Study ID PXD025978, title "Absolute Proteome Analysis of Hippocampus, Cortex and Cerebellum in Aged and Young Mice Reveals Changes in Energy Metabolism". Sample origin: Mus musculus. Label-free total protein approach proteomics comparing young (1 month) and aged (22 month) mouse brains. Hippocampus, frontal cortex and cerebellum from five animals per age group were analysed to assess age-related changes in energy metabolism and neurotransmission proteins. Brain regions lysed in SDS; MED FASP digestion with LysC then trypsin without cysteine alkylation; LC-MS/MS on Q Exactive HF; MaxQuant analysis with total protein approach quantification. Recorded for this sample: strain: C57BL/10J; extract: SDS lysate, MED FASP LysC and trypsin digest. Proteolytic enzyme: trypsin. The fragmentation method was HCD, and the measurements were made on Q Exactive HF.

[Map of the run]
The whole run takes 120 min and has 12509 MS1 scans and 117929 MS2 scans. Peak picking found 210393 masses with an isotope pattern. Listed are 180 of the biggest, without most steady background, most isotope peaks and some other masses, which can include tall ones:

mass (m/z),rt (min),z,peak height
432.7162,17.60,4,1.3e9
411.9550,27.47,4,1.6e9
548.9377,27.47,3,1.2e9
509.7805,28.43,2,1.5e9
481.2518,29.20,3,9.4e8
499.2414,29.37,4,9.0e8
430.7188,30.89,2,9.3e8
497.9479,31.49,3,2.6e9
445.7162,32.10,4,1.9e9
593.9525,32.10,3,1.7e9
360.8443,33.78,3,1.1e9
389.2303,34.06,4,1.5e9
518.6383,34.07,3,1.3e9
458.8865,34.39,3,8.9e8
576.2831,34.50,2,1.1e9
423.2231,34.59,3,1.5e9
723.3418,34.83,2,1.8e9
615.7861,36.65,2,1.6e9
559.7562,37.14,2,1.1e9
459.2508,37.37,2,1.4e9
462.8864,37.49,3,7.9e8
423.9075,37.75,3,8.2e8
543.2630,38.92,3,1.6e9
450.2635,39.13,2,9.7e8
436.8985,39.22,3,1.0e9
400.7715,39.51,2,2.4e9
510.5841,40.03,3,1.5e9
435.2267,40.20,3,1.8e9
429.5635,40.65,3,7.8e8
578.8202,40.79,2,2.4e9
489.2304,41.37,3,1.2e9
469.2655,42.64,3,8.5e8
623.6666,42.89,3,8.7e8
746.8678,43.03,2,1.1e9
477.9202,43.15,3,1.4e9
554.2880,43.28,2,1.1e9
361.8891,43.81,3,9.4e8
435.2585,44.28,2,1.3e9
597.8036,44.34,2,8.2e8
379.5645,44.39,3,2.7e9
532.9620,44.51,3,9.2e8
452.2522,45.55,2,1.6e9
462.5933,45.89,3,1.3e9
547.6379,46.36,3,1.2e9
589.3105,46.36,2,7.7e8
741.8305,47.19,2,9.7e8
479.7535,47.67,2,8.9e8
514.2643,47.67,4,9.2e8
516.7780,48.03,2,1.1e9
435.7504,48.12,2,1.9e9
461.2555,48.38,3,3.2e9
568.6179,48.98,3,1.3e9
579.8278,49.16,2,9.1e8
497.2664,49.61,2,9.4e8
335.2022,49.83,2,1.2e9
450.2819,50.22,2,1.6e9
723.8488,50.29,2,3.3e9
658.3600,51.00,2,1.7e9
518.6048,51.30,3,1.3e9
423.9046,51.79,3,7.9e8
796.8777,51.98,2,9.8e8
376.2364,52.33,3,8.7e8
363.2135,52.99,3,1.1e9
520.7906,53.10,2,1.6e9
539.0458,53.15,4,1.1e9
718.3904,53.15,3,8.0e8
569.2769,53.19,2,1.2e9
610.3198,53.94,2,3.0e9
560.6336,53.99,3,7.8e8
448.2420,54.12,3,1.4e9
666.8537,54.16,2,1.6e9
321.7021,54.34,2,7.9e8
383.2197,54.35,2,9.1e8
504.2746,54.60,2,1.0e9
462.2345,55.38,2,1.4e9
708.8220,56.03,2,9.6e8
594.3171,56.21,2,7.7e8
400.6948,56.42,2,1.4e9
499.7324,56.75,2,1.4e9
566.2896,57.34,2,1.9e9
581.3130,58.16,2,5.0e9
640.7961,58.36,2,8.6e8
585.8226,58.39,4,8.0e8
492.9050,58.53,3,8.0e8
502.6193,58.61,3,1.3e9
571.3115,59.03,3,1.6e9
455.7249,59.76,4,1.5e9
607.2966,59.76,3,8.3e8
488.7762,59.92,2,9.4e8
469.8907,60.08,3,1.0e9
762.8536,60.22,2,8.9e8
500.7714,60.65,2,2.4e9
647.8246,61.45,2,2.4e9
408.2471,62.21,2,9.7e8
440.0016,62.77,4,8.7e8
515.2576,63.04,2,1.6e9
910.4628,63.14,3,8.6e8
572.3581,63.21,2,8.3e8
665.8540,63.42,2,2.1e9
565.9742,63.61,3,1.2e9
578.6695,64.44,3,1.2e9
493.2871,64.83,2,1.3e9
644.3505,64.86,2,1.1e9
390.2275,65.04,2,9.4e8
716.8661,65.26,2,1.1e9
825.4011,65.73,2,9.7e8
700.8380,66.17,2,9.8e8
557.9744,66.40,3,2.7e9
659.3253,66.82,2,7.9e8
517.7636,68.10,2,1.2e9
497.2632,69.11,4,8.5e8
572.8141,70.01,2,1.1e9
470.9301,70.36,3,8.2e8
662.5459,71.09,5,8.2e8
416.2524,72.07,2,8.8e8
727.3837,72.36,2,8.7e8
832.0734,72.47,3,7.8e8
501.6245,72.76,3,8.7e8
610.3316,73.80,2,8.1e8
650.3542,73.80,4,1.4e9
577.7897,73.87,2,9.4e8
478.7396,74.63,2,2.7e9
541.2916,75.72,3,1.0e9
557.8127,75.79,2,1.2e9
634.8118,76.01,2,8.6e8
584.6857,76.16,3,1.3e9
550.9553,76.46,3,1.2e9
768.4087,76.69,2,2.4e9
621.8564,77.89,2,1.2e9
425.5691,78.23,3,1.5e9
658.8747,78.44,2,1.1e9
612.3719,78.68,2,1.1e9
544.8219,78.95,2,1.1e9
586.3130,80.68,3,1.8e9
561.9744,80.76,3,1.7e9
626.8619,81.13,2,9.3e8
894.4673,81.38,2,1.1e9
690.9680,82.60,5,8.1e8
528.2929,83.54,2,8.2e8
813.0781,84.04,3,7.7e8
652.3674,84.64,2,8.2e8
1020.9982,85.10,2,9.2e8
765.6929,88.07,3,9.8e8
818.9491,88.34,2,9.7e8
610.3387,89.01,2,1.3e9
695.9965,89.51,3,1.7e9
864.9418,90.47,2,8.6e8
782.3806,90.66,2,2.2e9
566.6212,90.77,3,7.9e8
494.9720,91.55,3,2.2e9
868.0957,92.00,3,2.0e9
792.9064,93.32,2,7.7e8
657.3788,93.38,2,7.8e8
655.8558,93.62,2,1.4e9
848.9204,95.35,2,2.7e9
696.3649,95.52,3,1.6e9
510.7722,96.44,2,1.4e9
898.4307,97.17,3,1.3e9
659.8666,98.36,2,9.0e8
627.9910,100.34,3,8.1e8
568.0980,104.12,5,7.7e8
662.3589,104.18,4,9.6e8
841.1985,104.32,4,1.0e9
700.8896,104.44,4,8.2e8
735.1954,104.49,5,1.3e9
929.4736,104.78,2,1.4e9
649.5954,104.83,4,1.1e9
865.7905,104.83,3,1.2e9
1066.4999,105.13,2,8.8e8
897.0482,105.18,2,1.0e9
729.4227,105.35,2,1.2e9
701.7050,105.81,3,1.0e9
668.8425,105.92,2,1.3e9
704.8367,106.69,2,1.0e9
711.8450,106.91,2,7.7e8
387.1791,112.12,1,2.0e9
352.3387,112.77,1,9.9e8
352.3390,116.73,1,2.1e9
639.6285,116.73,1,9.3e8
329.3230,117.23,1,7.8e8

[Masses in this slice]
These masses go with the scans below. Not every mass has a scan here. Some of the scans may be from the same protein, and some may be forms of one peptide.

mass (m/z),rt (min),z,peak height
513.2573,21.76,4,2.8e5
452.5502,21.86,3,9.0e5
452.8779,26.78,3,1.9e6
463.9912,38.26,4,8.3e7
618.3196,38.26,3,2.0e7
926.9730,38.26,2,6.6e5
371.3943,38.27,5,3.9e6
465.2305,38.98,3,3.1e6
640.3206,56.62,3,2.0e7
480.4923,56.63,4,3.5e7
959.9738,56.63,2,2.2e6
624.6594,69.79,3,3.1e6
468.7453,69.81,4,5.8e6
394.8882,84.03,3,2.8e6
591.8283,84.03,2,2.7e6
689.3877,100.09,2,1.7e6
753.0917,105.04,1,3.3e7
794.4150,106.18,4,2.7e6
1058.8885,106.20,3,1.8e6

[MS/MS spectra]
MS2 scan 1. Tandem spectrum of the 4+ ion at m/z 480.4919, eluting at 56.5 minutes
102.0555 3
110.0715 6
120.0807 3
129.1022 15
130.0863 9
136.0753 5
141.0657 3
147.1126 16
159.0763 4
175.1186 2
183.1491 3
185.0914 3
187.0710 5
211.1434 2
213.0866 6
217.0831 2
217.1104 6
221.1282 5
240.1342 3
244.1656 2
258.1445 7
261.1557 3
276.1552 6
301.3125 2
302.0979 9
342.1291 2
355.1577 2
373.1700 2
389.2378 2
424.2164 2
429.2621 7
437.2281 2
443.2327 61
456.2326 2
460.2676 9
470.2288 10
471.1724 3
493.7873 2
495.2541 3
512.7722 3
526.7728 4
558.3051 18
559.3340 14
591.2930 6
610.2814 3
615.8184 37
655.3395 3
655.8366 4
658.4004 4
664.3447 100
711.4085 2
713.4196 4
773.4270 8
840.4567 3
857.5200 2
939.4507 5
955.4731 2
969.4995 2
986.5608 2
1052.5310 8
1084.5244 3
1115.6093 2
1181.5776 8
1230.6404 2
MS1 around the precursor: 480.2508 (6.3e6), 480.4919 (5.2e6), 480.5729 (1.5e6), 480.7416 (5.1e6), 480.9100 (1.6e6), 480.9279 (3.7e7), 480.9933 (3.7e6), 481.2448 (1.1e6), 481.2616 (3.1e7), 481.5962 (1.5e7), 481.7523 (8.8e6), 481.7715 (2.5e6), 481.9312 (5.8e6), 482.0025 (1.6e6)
Annotation: {"y1": 147.1126, "y2": 261.1557, "y3": 424.2164, "y4": 495.2541, "y5": 610.2814, "b11++": 655.3395, "b11+++": 437.2281, "y1-H2O": 129.1022, "y1-NH3": 130.0863, "imm(E)": 102.0555, "imm(H)": 110.0715, "imm(F)": 120.0807, "imm(Y)": 136.0753, "b11++ isotope": 655.8366}
Sequence: LQFHNVKPECLDAYNK
Reliability: 0.90
From: Protein NipSnap homolog 2 (Nipsnap2, O55126)
Likely co-fragmented peptide: ADDVVWVR (2+), giving y1 175.1186, b2 187.0710, b3 302.0979, y3 460.2676, y4 559.3340, y5 658.4004, y6 773.4270

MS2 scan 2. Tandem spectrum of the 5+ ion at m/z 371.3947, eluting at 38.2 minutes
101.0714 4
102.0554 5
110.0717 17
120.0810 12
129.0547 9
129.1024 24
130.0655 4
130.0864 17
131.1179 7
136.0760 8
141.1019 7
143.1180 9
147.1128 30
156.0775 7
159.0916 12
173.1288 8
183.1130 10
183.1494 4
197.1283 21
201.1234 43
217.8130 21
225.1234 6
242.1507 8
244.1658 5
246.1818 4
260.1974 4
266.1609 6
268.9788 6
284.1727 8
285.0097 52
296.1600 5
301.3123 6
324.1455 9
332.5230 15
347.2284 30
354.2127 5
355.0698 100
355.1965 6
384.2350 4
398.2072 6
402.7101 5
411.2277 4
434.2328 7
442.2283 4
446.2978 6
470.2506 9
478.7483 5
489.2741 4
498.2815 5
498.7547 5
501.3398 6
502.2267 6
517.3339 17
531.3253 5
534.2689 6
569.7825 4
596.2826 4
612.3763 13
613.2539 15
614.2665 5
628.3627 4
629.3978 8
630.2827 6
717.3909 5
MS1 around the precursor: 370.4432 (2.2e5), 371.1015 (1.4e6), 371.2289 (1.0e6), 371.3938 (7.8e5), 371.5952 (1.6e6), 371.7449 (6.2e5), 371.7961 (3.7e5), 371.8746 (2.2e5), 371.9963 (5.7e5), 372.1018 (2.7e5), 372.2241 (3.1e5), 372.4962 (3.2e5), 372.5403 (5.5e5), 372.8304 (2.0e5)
Annotation: {"y1": 147.1128, "y2": 284.1727, "y3": 470.2506, "y8++": 498.2815, "y8+++": 332.5230, "y1-H2O": 129.1024, "y1-NH3": 130.0864, "y2-H2O": 266.1609, "a2": 201.1234, "internal-IRN": 384.2350, "internal-TRED": 502.2267, "imm(Q)": 101.0714, "imm(E)": 102.0554, "imm(H)": 110.0717, "imm(W)": 159.0916}
Sequence: DLQTREDIRNAAWHK
Reliability: 0.90
From: Protein NipSnap homolog 2 (Nipsnap2, O55126)

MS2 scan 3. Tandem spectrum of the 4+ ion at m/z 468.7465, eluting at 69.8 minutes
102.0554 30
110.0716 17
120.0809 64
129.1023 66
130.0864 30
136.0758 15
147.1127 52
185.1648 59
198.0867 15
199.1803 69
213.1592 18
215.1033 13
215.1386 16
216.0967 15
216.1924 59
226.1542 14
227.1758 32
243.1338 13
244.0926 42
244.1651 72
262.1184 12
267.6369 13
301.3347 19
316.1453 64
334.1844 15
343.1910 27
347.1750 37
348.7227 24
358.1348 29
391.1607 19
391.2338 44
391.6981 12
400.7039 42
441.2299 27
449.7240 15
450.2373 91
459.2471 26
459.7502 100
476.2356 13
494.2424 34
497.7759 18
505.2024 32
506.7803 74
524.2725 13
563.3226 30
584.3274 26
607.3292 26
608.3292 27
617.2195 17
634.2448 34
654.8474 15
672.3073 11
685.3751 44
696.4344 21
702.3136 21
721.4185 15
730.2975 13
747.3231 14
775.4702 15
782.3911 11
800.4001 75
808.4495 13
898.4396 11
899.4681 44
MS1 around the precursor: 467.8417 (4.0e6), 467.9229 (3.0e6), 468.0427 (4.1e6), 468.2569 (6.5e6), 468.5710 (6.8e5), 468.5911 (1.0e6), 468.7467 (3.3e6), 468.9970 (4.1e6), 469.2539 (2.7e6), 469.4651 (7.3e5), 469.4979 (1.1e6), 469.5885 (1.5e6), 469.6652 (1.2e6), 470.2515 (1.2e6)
Annotation: {"y1": 147.1127, "y5": 584.3274, "y6": 685.3751, "y6++": 343.1910, "y7": 800.4001, "y7++": 400.7039, "y8": 899.4681, "y8++": 450.2373, "y9++": 506.7803, "y10++": 563.3226, "b2": 244.0926, "b3": 358.1348, "b4": 505.2024, "b5": 634.2448, "b6": 747.3231, "y1-H2O": 129.1023, "y1-NH3": 130.0864, "y6-H2O++": 334.1844, "y7-H2O": 782.3911, "y7-H2O++": 391.6981, "y8-H2O++": 441.2299, "y9-H2O++": 497.7759, "b5-NH3": 617.2195, "b6-NH3": 730.2975, "a2": 216.0967, "internal-IV-CO": 185.1648, "internal-II-CO": 199.1803, "internal-IV": 213.1592, "internal-VD": 215.1033, "internal-EI-CO": 215.1386, "internal-II": 227.1758, "internal-EI": 243.1338, "internal-NF": 262.1184, "internal-ENF": 391.1607, "imm(E)": 102.0554, "imm(H)": 110.0716, "imm(F)": 120.0809}
Sequence: NENFEIIIVDTSGRHK
Reliability: 0.99
From: Signal recognition particle subunit SRP54 (Srp54, P14576)

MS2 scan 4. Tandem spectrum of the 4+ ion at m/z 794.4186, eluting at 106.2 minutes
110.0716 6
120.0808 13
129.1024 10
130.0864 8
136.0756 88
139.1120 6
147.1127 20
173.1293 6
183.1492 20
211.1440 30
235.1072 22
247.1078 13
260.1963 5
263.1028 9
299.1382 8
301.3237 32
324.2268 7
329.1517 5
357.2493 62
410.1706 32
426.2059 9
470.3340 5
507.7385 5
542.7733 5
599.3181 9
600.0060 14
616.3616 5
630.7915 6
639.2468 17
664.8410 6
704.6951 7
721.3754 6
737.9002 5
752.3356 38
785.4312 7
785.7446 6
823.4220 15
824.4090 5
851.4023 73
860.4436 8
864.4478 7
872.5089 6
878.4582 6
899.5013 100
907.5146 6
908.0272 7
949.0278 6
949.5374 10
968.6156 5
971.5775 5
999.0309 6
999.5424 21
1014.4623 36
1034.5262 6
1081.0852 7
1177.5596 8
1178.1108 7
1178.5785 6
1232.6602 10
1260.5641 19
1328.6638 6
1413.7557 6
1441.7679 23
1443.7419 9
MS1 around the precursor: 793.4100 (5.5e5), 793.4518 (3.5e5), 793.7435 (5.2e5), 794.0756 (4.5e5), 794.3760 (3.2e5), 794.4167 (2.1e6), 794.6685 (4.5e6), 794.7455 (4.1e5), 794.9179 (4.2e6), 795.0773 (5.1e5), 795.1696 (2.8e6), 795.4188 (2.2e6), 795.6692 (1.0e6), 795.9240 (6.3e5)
Annotation: {"y1": 147.1127, "y2": 260.1963, "y3": 357.2493, "y4": 470.3340, "y12++": 737.9002, "y15++": 899.5013, "y15+++": 600.0060, "y16++": 949.0278, "y18++": 1081.0852, "b5": 639.2468, "b6": 752.3356, "b7": 851.4023, "b7++": 426.2059, "b8": 1014.4623, "b8++": 507.7385, "y1-H2O": 129.1024, "y1-NH3": 130.0864, "y13-H2O++": 785.4312, "b10-H2O": 1260.5641, "b10-H2O++": 630.7915, "internal-PL-CO": 183.1492, "internal-PL": 211.1440, "internal-PLI": 324.2268, "imm(H)": 110.0716, "imm(Y)": 136.0756, "y16++ isotope": 949.5374}
Sequence: HGWEELVYYTVPLIQEMESRIMIPLK
Reliability: 0.90
From: Protein NipSnap homolog 2 (Nipsnap2, O55126)

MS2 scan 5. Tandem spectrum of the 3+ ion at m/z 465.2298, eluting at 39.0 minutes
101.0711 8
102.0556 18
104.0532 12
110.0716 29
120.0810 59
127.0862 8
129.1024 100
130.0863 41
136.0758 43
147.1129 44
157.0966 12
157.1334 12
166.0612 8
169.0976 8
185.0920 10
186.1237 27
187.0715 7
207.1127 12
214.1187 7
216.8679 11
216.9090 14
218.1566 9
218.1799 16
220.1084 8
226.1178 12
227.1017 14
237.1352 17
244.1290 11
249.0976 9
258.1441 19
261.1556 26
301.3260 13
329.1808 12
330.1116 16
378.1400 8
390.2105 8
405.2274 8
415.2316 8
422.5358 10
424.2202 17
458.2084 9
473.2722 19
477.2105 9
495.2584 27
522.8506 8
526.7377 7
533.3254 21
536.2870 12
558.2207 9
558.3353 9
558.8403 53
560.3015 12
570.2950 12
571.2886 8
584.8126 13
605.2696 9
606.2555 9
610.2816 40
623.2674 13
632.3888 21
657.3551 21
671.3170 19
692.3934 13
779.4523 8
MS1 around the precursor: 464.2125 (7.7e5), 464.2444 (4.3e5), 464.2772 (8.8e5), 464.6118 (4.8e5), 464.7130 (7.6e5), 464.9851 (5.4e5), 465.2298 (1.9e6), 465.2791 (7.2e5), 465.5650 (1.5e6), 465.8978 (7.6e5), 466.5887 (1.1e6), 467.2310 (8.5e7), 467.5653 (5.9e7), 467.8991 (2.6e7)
Compared with scan 1, the neutral mass is about 525.27 Da lighter. Recurring here: scan 1's y1, y2, y3, y4 and y5.
Annotation: {"y1": 147.1129, "y2": 261.1556, "y3": 424.2202, "y4": 495.2584, "y5": 610.2816, "y9++": 526.7377, "b2": 214.1187, "b6": 671.3170, "y1-H2O": 129.1024, "y1-NH3": 130.0863, "y2-NH3": 244.1290, "a2": 186.1237, "internal-PEC": 330.1116, "internal-KPEC": 458.2084, "internal-PECLD": 558.2207, "imm(E)": 102.0556, "imm(Y)": 136.0758}
Sequence: NVKPECLDAYNK
Reliability: 0.99
From: Protein NipSnap homolog 2 (Nipsnap2, O55126)

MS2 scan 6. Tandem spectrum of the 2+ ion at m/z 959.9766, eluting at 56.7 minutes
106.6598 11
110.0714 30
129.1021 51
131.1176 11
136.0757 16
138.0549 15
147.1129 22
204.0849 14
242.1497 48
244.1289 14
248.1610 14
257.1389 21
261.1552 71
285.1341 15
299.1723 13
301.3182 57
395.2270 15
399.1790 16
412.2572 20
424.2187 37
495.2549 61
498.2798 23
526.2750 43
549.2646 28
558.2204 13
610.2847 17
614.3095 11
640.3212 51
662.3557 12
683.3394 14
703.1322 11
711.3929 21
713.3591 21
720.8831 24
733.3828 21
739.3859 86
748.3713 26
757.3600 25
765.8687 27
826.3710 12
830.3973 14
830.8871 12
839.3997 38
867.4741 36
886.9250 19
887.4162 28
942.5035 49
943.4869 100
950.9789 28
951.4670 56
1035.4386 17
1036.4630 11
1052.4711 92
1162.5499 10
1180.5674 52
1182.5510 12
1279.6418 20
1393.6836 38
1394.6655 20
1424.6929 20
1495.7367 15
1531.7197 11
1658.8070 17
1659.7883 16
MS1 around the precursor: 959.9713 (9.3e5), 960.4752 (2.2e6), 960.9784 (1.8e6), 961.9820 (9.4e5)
Same neutral mass as scan 1, in a different charge state and at about the same time. The peaks in common include that scan's y1, y2, y3, y4 and y5.
Annotation: {"y1": 147.1129, "y2": 261.1552, "y3": 424.2187, "y4": 495.2549, "y5": 610.2847, "y7": 826.3710, "y9": 1052.4711, "y10": 1180.5674, "y11": 1279.6418, "y12": 1393.6836, "y13++": 765.8687, "y14++": 839.3997, "b2": 242.1497, "b4": 526.2750, "b5": 640.3212, "b6": 739.3859, "b7": 867.4741, "b12": 1424.6929, "b13": 1495.7367, "b13++": 748.3713, "b14": 1658.8070, "b15++": 886.9250, "y1-H2O": 129.1021, "y2-NH3": 244.1289, "y9-NH3": 1035.4386, "y10-H2O": 1162.5499, "y13-NH3++": 757.3600, "y14-H2O": 1659.7883, "y14-H2O++": 830.3973, "y14-NH3++": 830.8871, "a4": 498.2798, "a6": 711.3929, "precursor-H2O++": 950.9789, "precursor-NH3++": 951.4670, "internal-FH-CO": 257.1389, "internal-FH": 285.1341, "internal-FHN": 399.1790, "internal-PECLD": 558.2204, "imm(H)": 110.0714, "imm(Y)": 136.0757}
Sequence: LQFHNVKPECLDAYNK
Reliability: 0.99
From: Protein NipSnap homolog 2 (Nipsnap2, O55126)

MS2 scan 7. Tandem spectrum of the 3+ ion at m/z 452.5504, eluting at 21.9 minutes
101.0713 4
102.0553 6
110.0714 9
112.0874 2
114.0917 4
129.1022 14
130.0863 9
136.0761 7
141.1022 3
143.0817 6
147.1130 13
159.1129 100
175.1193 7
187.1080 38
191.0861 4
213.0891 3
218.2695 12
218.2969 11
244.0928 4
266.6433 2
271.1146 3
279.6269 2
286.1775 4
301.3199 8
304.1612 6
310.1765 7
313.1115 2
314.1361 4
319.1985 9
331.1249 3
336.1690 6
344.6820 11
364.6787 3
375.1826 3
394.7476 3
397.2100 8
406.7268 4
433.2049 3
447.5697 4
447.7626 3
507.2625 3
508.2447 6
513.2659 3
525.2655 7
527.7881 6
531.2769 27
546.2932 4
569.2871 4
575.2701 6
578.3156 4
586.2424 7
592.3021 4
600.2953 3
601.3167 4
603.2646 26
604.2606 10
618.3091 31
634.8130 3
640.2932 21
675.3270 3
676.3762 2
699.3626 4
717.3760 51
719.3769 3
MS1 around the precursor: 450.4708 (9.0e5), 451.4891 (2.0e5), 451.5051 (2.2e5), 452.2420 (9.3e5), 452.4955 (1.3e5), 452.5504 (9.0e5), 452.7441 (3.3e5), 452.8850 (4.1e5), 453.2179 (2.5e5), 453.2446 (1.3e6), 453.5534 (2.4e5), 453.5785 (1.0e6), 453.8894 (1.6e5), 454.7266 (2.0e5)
Annotation: {"y1": 147.1130, "y2": 310.1765, "y3": 397.2100, "y4": 525.2655, "y5": 640.2932, "y9++": 569.2871, "y10++": 634.8130, "b3": 375.1826, "b5": 603.2646, "y1-H2O": 129.1022, "y1-NH3": 130.0863, "y4-H2O": 507.2625, "y4-NH3": 508.2447, "b5-NH3": 586.2424, "a2": 191.0861, "a5": 575.2701, "internal-DQS": 331.1249, "imm(Q)": 101.0713, "imm(R-NH3)": 112.0874, "imm(Y)": 136.0761}
Sequence: SMRNNIDQSYK
Reliability: 0.99
From: Dehydrogenase/reductase SDR family member 7 (Dhrs7, Q9CXR1)

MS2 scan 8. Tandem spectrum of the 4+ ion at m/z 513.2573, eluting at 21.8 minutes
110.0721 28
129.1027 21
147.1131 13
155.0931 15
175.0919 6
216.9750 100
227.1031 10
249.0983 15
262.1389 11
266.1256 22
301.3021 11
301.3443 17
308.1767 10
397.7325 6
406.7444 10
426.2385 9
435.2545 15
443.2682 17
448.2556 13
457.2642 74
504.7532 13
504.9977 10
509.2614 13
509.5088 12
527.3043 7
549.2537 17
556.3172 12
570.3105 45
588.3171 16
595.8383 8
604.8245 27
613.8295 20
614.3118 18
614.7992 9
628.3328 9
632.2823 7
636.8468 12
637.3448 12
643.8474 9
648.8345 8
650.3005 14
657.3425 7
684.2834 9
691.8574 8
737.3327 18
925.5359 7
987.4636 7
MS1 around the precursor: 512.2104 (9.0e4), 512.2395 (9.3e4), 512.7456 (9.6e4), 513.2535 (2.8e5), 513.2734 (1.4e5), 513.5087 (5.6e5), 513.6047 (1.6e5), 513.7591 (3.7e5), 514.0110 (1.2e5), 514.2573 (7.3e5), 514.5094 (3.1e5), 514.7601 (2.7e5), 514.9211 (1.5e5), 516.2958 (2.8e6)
Annotation: {"y1": 147.1131, "y2": 262.1389, "y5": 549.2537, "y6": 650.3005, "y7": 737.3327, "b7++": 406.7444, "b8++": 457.2642, "b10++": 570.3105, "b11++": 613.8295, "b12++": 657.3425, "y1-H2O": 129.1027, "y5-H2O++": 266.1256, "y6-H2O": 632.2823, "b7-H2O++": 397.7325, "b8-H2O++": 448.2556, "b11-H2O++": 604.8245, "b12-NH3++": 648.8345, "b13-H2O++": 691.8574, "internal-PE": 227.1031}
Sequence: RSRLTPTTPESSSTGTEDK
Reliability: 0.99
From: Sequestosome-1 (Sqstm1, Q64337)

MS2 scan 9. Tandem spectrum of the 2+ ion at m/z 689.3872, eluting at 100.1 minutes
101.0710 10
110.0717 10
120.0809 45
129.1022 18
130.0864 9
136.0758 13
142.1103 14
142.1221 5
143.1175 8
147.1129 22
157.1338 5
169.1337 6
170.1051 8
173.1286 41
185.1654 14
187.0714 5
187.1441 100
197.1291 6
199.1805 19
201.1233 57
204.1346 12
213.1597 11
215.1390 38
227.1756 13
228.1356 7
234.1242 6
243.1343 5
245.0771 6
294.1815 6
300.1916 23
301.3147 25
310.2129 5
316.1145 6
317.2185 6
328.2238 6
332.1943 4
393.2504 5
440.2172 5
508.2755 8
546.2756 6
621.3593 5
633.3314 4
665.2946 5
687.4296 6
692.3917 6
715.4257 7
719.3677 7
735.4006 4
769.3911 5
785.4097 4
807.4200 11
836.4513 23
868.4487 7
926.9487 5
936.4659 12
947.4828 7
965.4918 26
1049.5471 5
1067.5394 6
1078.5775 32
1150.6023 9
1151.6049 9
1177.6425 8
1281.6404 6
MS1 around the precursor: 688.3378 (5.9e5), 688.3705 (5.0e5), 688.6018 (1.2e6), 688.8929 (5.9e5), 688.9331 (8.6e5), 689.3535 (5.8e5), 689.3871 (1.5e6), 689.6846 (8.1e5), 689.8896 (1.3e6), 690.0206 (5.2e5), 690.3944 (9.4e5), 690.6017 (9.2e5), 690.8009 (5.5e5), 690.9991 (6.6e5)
Annotation: {"y1": 147.1129, "y2": 294.1815, "y3": 393.2504, "y4": 508.2755, "y5": 621.3593, "y6": 735.4006, "y7": 836.4513, "y8": 965.4918, "y9": 1078.5775, "y10": 1177.6425, "b2": 201.1233, "b3": 300.1916, "y1-H2O": 129.1022, "y1-NH3": 130.0864, "y8-H2O": 947.4828, "a2": 173.1286, "imm(F)": 120.0809}
Sequence: SLVLETNLDVFK
Reliability: 0.99
From: Dehydrogenase/reductase SDR family member 7 (Dhrs7, Q9CXR1)

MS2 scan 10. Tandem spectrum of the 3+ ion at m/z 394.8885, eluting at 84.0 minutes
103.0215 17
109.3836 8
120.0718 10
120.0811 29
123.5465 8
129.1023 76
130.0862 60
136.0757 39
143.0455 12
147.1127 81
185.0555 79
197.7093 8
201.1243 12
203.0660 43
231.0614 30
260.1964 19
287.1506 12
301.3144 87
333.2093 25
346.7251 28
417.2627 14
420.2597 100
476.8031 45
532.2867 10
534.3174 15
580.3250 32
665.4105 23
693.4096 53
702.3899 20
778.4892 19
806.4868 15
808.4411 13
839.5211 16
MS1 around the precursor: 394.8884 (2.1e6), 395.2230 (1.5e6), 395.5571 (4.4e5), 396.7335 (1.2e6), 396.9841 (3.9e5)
Annotation: {"y1": 147.1127, "y2": 260.1964, "y5++": 346.7251, "y6": 839.5211, "y6++": 420.2597, "y7++": 476.8031, "y8++": 534.3174, "b2": 231.0614, "y1-H2O": 129.1023, "y1-NH3": 130.0862, "a2": 203.0660, "internal-IFR": 417.2627, "internal-DIFR": 532.2867, "internal-FRIY": 580.3250, "imm(F)": 120.0811, "imm(Y)": 136.0757}
Sequence: DDIFRIYIK
Reliability: 0.99
From: Sequestosome-1 (Sqstm1, Q64337)

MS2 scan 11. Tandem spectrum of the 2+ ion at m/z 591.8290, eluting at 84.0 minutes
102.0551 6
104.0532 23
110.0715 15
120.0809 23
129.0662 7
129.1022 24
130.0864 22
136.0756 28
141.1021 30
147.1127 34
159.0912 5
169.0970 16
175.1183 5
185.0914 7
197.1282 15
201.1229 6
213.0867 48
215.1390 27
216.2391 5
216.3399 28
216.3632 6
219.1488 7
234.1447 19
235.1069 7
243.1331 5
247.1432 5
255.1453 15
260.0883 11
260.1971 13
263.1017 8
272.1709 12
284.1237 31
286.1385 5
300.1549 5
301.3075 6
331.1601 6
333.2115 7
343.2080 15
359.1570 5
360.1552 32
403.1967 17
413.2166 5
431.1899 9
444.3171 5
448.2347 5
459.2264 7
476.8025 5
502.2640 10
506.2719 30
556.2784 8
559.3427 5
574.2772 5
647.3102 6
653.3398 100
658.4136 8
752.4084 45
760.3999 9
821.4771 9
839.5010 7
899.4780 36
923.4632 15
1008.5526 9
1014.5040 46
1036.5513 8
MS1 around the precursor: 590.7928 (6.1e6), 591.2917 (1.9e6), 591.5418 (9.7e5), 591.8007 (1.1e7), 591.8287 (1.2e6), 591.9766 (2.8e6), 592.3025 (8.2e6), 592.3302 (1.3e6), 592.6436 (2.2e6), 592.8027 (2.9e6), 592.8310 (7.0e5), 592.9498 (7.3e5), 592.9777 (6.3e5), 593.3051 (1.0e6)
The same neutral mass as scan 10, in a different charge state and at about the same time. Shared peaks include scan 10's y1, y2 and y7++.
Annotation: {"y1": 147.1127, "y2": 260.1971, "y7++": 476.8025, "b5": 647.3102, "b6": 760.3999, "b7": 923.4632, "b8": 1036.5513, "y1-H2O": 129.1022, "y1-NH3": 130.0864, "a8": 1008.5526, "imm(F)": 120.0809, "imm(Y)": 136.0756}
Sequence: DDIFRIYIK
Reliability: 0.99
From: Sequestosome-1 (Sqstm1, Q64337)
Likely co-fragmented peptide: APDFVFYAPR (2+), giving b2 169.0970, y1 175.1183, y2 272.1709, b3 284.1237, y3 343.2080, b4 431.1899, y4 506.2719, y5 653.3398, y6 752.4084, y7 899.4780, y8 1014.5040

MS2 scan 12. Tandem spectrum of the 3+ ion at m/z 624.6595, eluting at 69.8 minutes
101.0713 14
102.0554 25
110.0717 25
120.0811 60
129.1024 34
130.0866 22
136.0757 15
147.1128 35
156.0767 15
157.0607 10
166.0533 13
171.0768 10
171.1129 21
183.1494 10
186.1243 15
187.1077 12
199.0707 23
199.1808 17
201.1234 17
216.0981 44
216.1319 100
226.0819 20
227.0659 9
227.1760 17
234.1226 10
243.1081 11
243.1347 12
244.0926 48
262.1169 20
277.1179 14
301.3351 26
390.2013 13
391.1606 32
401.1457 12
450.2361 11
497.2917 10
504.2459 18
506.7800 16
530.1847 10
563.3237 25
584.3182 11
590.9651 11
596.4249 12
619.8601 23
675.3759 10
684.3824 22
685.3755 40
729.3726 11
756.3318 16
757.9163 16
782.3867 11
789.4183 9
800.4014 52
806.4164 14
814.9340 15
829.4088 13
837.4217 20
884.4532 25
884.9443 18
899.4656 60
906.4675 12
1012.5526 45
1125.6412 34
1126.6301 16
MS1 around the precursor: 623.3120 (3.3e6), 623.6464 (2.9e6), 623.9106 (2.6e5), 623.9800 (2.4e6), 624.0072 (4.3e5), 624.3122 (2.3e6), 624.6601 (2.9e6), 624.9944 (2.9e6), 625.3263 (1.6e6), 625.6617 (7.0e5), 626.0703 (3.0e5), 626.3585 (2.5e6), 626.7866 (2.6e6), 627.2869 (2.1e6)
Same neutral mass as scan 3, at another charge and at about the same time. Recurring here: scan 3's y1, y5, y6, y7, y8, y8++, y9++ and y10++.
Annotation: {"y1": 147.1128, "y4": 497.2917, "y5": 584.3182, "y6": 685.3755, "y7": 800.4014, "y8": 899.4656, "y8++": 450.2361, "y9": 1012.5526, "y9++": 506.7800, "y10": 1125.6412, "y10++": 563.3237, "y11++": 619.8601, "y12++": 684.3824, "y13++": 757.9163, "y14++": 814.9340, "b2": 244.0926, "y1-H2O": 129.1024, "y1-NH3": 130.0866, "y7-H2O": 782.3867, "y12-H2O++": 675.3759, "y14-NH3++": 806.4164, "b2-H2O": 226.0819, "b2-NH3": 227.0659, "a2": 216.0981, "internal-II-CO": 199.1808, "internal-II": 227.1760, "internal-NF-CO": 234.1226, "internal-EI": 243.1347, "internal-NF": 262.1169, "internal-FE": 277.1179, "internal-FEI": 390.2013, "internal-ENF": 391.1606, "internal-NFEI": 504.2459, "imm(E)": 102.0554, "imm(H)": 110.0717, "imm(F)": 120.0811}
Sequence: NENFEIIIVDTSGRHK
Reliability: 0.99
From: Signal recognition particle subunit SRP54 (Srp54, P14576)

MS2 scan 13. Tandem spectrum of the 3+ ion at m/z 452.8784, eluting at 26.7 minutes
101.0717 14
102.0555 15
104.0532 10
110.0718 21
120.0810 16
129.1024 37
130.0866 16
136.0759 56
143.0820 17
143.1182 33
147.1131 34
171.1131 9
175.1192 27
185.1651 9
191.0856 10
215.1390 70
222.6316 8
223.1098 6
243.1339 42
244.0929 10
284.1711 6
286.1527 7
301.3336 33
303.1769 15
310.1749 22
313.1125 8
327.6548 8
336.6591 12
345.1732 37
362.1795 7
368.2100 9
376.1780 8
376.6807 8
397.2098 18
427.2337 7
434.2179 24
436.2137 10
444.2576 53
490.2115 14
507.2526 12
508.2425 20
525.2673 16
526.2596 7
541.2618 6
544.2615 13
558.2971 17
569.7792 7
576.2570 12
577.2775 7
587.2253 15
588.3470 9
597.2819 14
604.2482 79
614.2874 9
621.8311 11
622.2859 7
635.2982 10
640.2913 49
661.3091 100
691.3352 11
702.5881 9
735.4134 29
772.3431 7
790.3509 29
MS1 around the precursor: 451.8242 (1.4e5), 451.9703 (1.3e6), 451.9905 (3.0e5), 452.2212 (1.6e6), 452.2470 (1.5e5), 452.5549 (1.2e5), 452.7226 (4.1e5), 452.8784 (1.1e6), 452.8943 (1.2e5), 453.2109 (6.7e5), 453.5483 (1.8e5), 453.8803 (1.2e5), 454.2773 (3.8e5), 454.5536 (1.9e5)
Relative to scan 7, the neutral mass is about 0.98 Da heavier. Shared peaks include scan 7's y1, y2, y3, y4 and y5. Moved by the same mass, divided by the ion's charge: that scan's b5 to 604.2482, y9++ to 569.7792, y10++ to 635.2982.
Annotation: {"y1": 147.1131, "y2": 310.1749, "y3": 397.2098, "y4": 525.2673, "y5": 640.2913, "y7++": 434.2179, "y9++": 569.7792, "y10++": 635.2982, "b4": 490.2115, "b5": 604.2482, "y1-H2O": 129.1024, "y1-NH3": 130.0866, "y4-H2O": 507.2526, "y4-NH3": 508.2425, "y5-H2O": 622.2859, "b5-NH3": 587.2253, "a2": 191.0856, "a5": 576.2570, "imm(Q)": 101.0717, "imm(M)": 104.0532, "imm(Y)": 136.0759}
Sequence: SMRN(deam)NIDQSYK
Reliability: 0.90
Could also be: SMRNN(deam)IDQSYK 0.10
From: Dehydrogenase/reductase SDR family member 7 (Dhrs7, Q9CXR1)

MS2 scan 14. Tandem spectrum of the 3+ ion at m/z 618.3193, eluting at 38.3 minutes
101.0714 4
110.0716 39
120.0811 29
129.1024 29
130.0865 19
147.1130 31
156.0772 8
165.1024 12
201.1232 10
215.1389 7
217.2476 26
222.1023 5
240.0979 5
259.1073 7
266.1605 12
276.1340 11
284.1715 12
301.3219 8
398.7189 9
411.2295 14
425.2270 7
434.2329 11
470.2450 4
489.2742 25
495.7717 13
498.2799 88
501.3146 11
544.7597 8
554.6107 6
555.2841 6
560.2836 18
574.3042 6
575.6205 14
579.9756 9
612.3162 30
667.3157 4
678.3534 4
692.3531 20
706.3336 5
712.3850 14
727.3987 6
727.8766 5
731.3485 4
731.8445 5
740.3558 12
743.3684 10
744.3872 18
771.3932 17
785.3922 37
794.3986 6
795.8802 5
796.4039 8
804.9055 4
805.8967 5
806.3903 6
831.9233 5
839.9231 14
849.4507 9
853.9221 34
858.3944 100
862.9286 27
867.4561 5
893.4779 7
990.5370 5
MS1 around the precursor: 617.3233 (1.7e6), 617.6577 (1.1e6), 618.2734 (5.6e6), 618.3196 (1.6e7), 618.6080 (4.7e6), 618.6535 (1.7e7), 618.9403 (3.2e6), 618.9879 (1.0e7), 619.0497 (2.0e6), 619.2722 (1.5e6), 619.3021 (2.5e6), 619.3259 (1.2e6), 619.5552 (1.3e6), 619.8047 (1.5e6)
The same neutral mass as scan 2, in a different charge state and at about the same time. Shared peaks include scan 2's y1, y2 and y8++.
Annotation: {"y1": 147.1130, "y2": 284.1715, "y8++": 498.2799, "y14+++": 579.9756, "b6": 743.3684, "b7": 858.3944, "b12++": 692.3531, "b13++": 785.3922, "b14++": 853.9221, "y1-H2O": 129.1024, "y1-NH3": 130.0865, "y2-H2O": 266.1605, "b9-H2O++": 555.2841, "a2": 201.1232, "imm(Q)": 101.0714, "imm(H)": 110.0716}
Sequence: DLQTREDIRNAAWHK
Reliability: 0.90
From: Protein NipSnap homolog 2 (Nipsnap2, O55126)

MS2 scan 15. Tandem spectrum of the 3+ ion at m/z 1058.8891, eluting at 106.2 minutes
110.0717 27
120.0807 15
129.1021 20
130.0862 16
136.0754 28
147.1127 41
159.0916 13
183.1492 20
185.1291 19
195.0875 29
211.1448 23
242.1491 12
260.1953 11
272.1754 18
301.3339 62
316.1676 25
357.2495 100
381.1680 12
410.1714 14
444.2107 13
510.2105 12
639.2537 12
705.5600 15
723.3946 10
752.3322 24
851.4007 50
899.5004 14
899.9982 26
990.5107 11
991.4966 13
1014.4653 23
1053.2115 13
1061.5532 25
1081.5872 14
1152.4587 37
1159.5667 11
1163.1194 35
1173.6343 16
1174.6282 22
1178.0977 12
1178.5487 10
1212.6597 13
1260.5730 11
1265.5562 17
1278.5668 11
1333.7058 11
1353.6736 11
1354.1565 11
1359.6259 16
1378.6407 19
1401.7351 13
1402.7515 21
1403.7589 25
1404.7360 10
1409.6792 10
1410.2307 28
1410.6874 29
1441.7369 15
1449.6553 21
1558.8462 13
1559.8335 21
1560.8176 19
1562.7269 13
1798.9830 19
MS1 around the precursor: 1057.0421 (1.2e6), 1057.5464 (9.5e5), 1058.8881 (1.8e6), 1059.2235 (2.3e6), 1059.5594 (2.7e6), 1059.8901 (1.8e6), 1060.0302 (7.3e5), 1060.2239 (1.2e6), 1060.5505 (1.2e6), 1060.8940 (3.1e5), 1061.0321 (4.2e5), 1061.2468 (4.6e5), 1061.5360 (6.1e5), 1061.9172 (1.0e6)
The same neutral mass as scan 4, at another charge and at about the same time. Shared peaks include scan 4's b5, b6, b7, b8, y1, y2, y3 and y15++.
Annotation: {"y1": 147.1127, "y2": 260.1953, "y3": 357.2495, "y15++": 899.5004, "b2": 195.0875, "b3": 381.1680, "b4": 510.2105, "b5": 639.2537, "b6": 752.3322, "b7": 851.4007, "b8": 1014.4653, "b10": 1278.5668, "b23++": 1409.6792, "y1-H2O": 129.1021, "y1-NH3": 130.0862, "b10-H2O": 1260.5730, "b11-H2O": 1359.6259, "precursor-NH3+++": 1053.2115, "imm(H)": 110.0717, "imm(Y)": 136.0754, "imm(W)": 159.0916, "y15++ isotope": 899.9982}
Sequence: HGWEELVYYTVPLIQEMESRIMIPLK
Reliability: 0.90
From: Protein NipSnap homolog 2 (Nipsnap2, O55126)

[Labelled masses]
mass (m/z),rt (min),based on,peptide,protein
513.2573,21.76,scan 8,RSRLTPTTPESSSTGTEDK,Sqstm1
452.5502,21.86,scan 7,SMRNNIDQSYK,Dhrs7
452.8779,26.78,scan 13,SMRN(deam)NIDQSYK (site uncertain),Dhrs7
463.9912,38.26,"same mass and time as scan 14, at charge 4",DLQTREDIRNAAWHK,Nipsnap2
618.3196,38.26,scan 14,DLQTREDIRNAAWHK,Nipsnap2
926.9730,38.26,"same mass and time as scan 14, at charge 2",DLQTREDIRNAAWHK,Nipsnap2
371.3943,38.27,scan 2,DLQTREDIRNAAWHK,Nipsnap2
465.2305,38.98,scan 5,NVKPECLDAYNK,Nipsnap2
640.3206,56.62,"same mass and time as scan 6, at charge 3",LQFHNVKPECLDAYNK,Nipsnap2
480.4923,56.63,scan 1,LQFHNVKPECLDAYNK,Nipsnap2
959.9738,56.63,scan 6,LQFHNVKPECLDAYNK,Nipsnap2
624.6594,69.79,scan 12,NENFEIIIVDTSGRHK,Srp54
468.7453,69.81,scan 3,NENFEIIIVDTSGRHK,Srp54
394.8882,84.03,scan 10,DDIFRIYIK,Sqstm1
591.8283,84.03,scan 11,DDIFRIYIK,Sqstm1
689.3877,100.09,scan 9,SLVLETNLDVFK,Dhrs7
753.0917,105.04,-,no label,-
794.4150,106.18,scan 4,HGWEELVYYTVPLIQEMESRIMIPLK,Nipsnap2
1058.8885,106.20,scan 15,HGWEELVYYTVPLIQEMESRIMIPLK,Nipsnap2

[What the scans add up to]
- Scans 1, 2, 4, 5, 6, 14 and 15: 4 peptides of Protein NipSnap homolog 2 (Nipsnap2, O55126). These scans cover residues 71-86 and 236-276 of its 281 residues.
- Scans 7, 9 and 13: 2 peptides of Dehydrogenase/reductase SDR family member 7 (Dhrs7, Q9CXR1). These scans cover residues 145-156 and 253-263 of its 338 residues.
- Scans 8, 10 and 11: 2 peptides of Sequestosome-1 (Sqstm1, Q64337). These scans cover residues 92-100 and 265-283 of its 442 residues.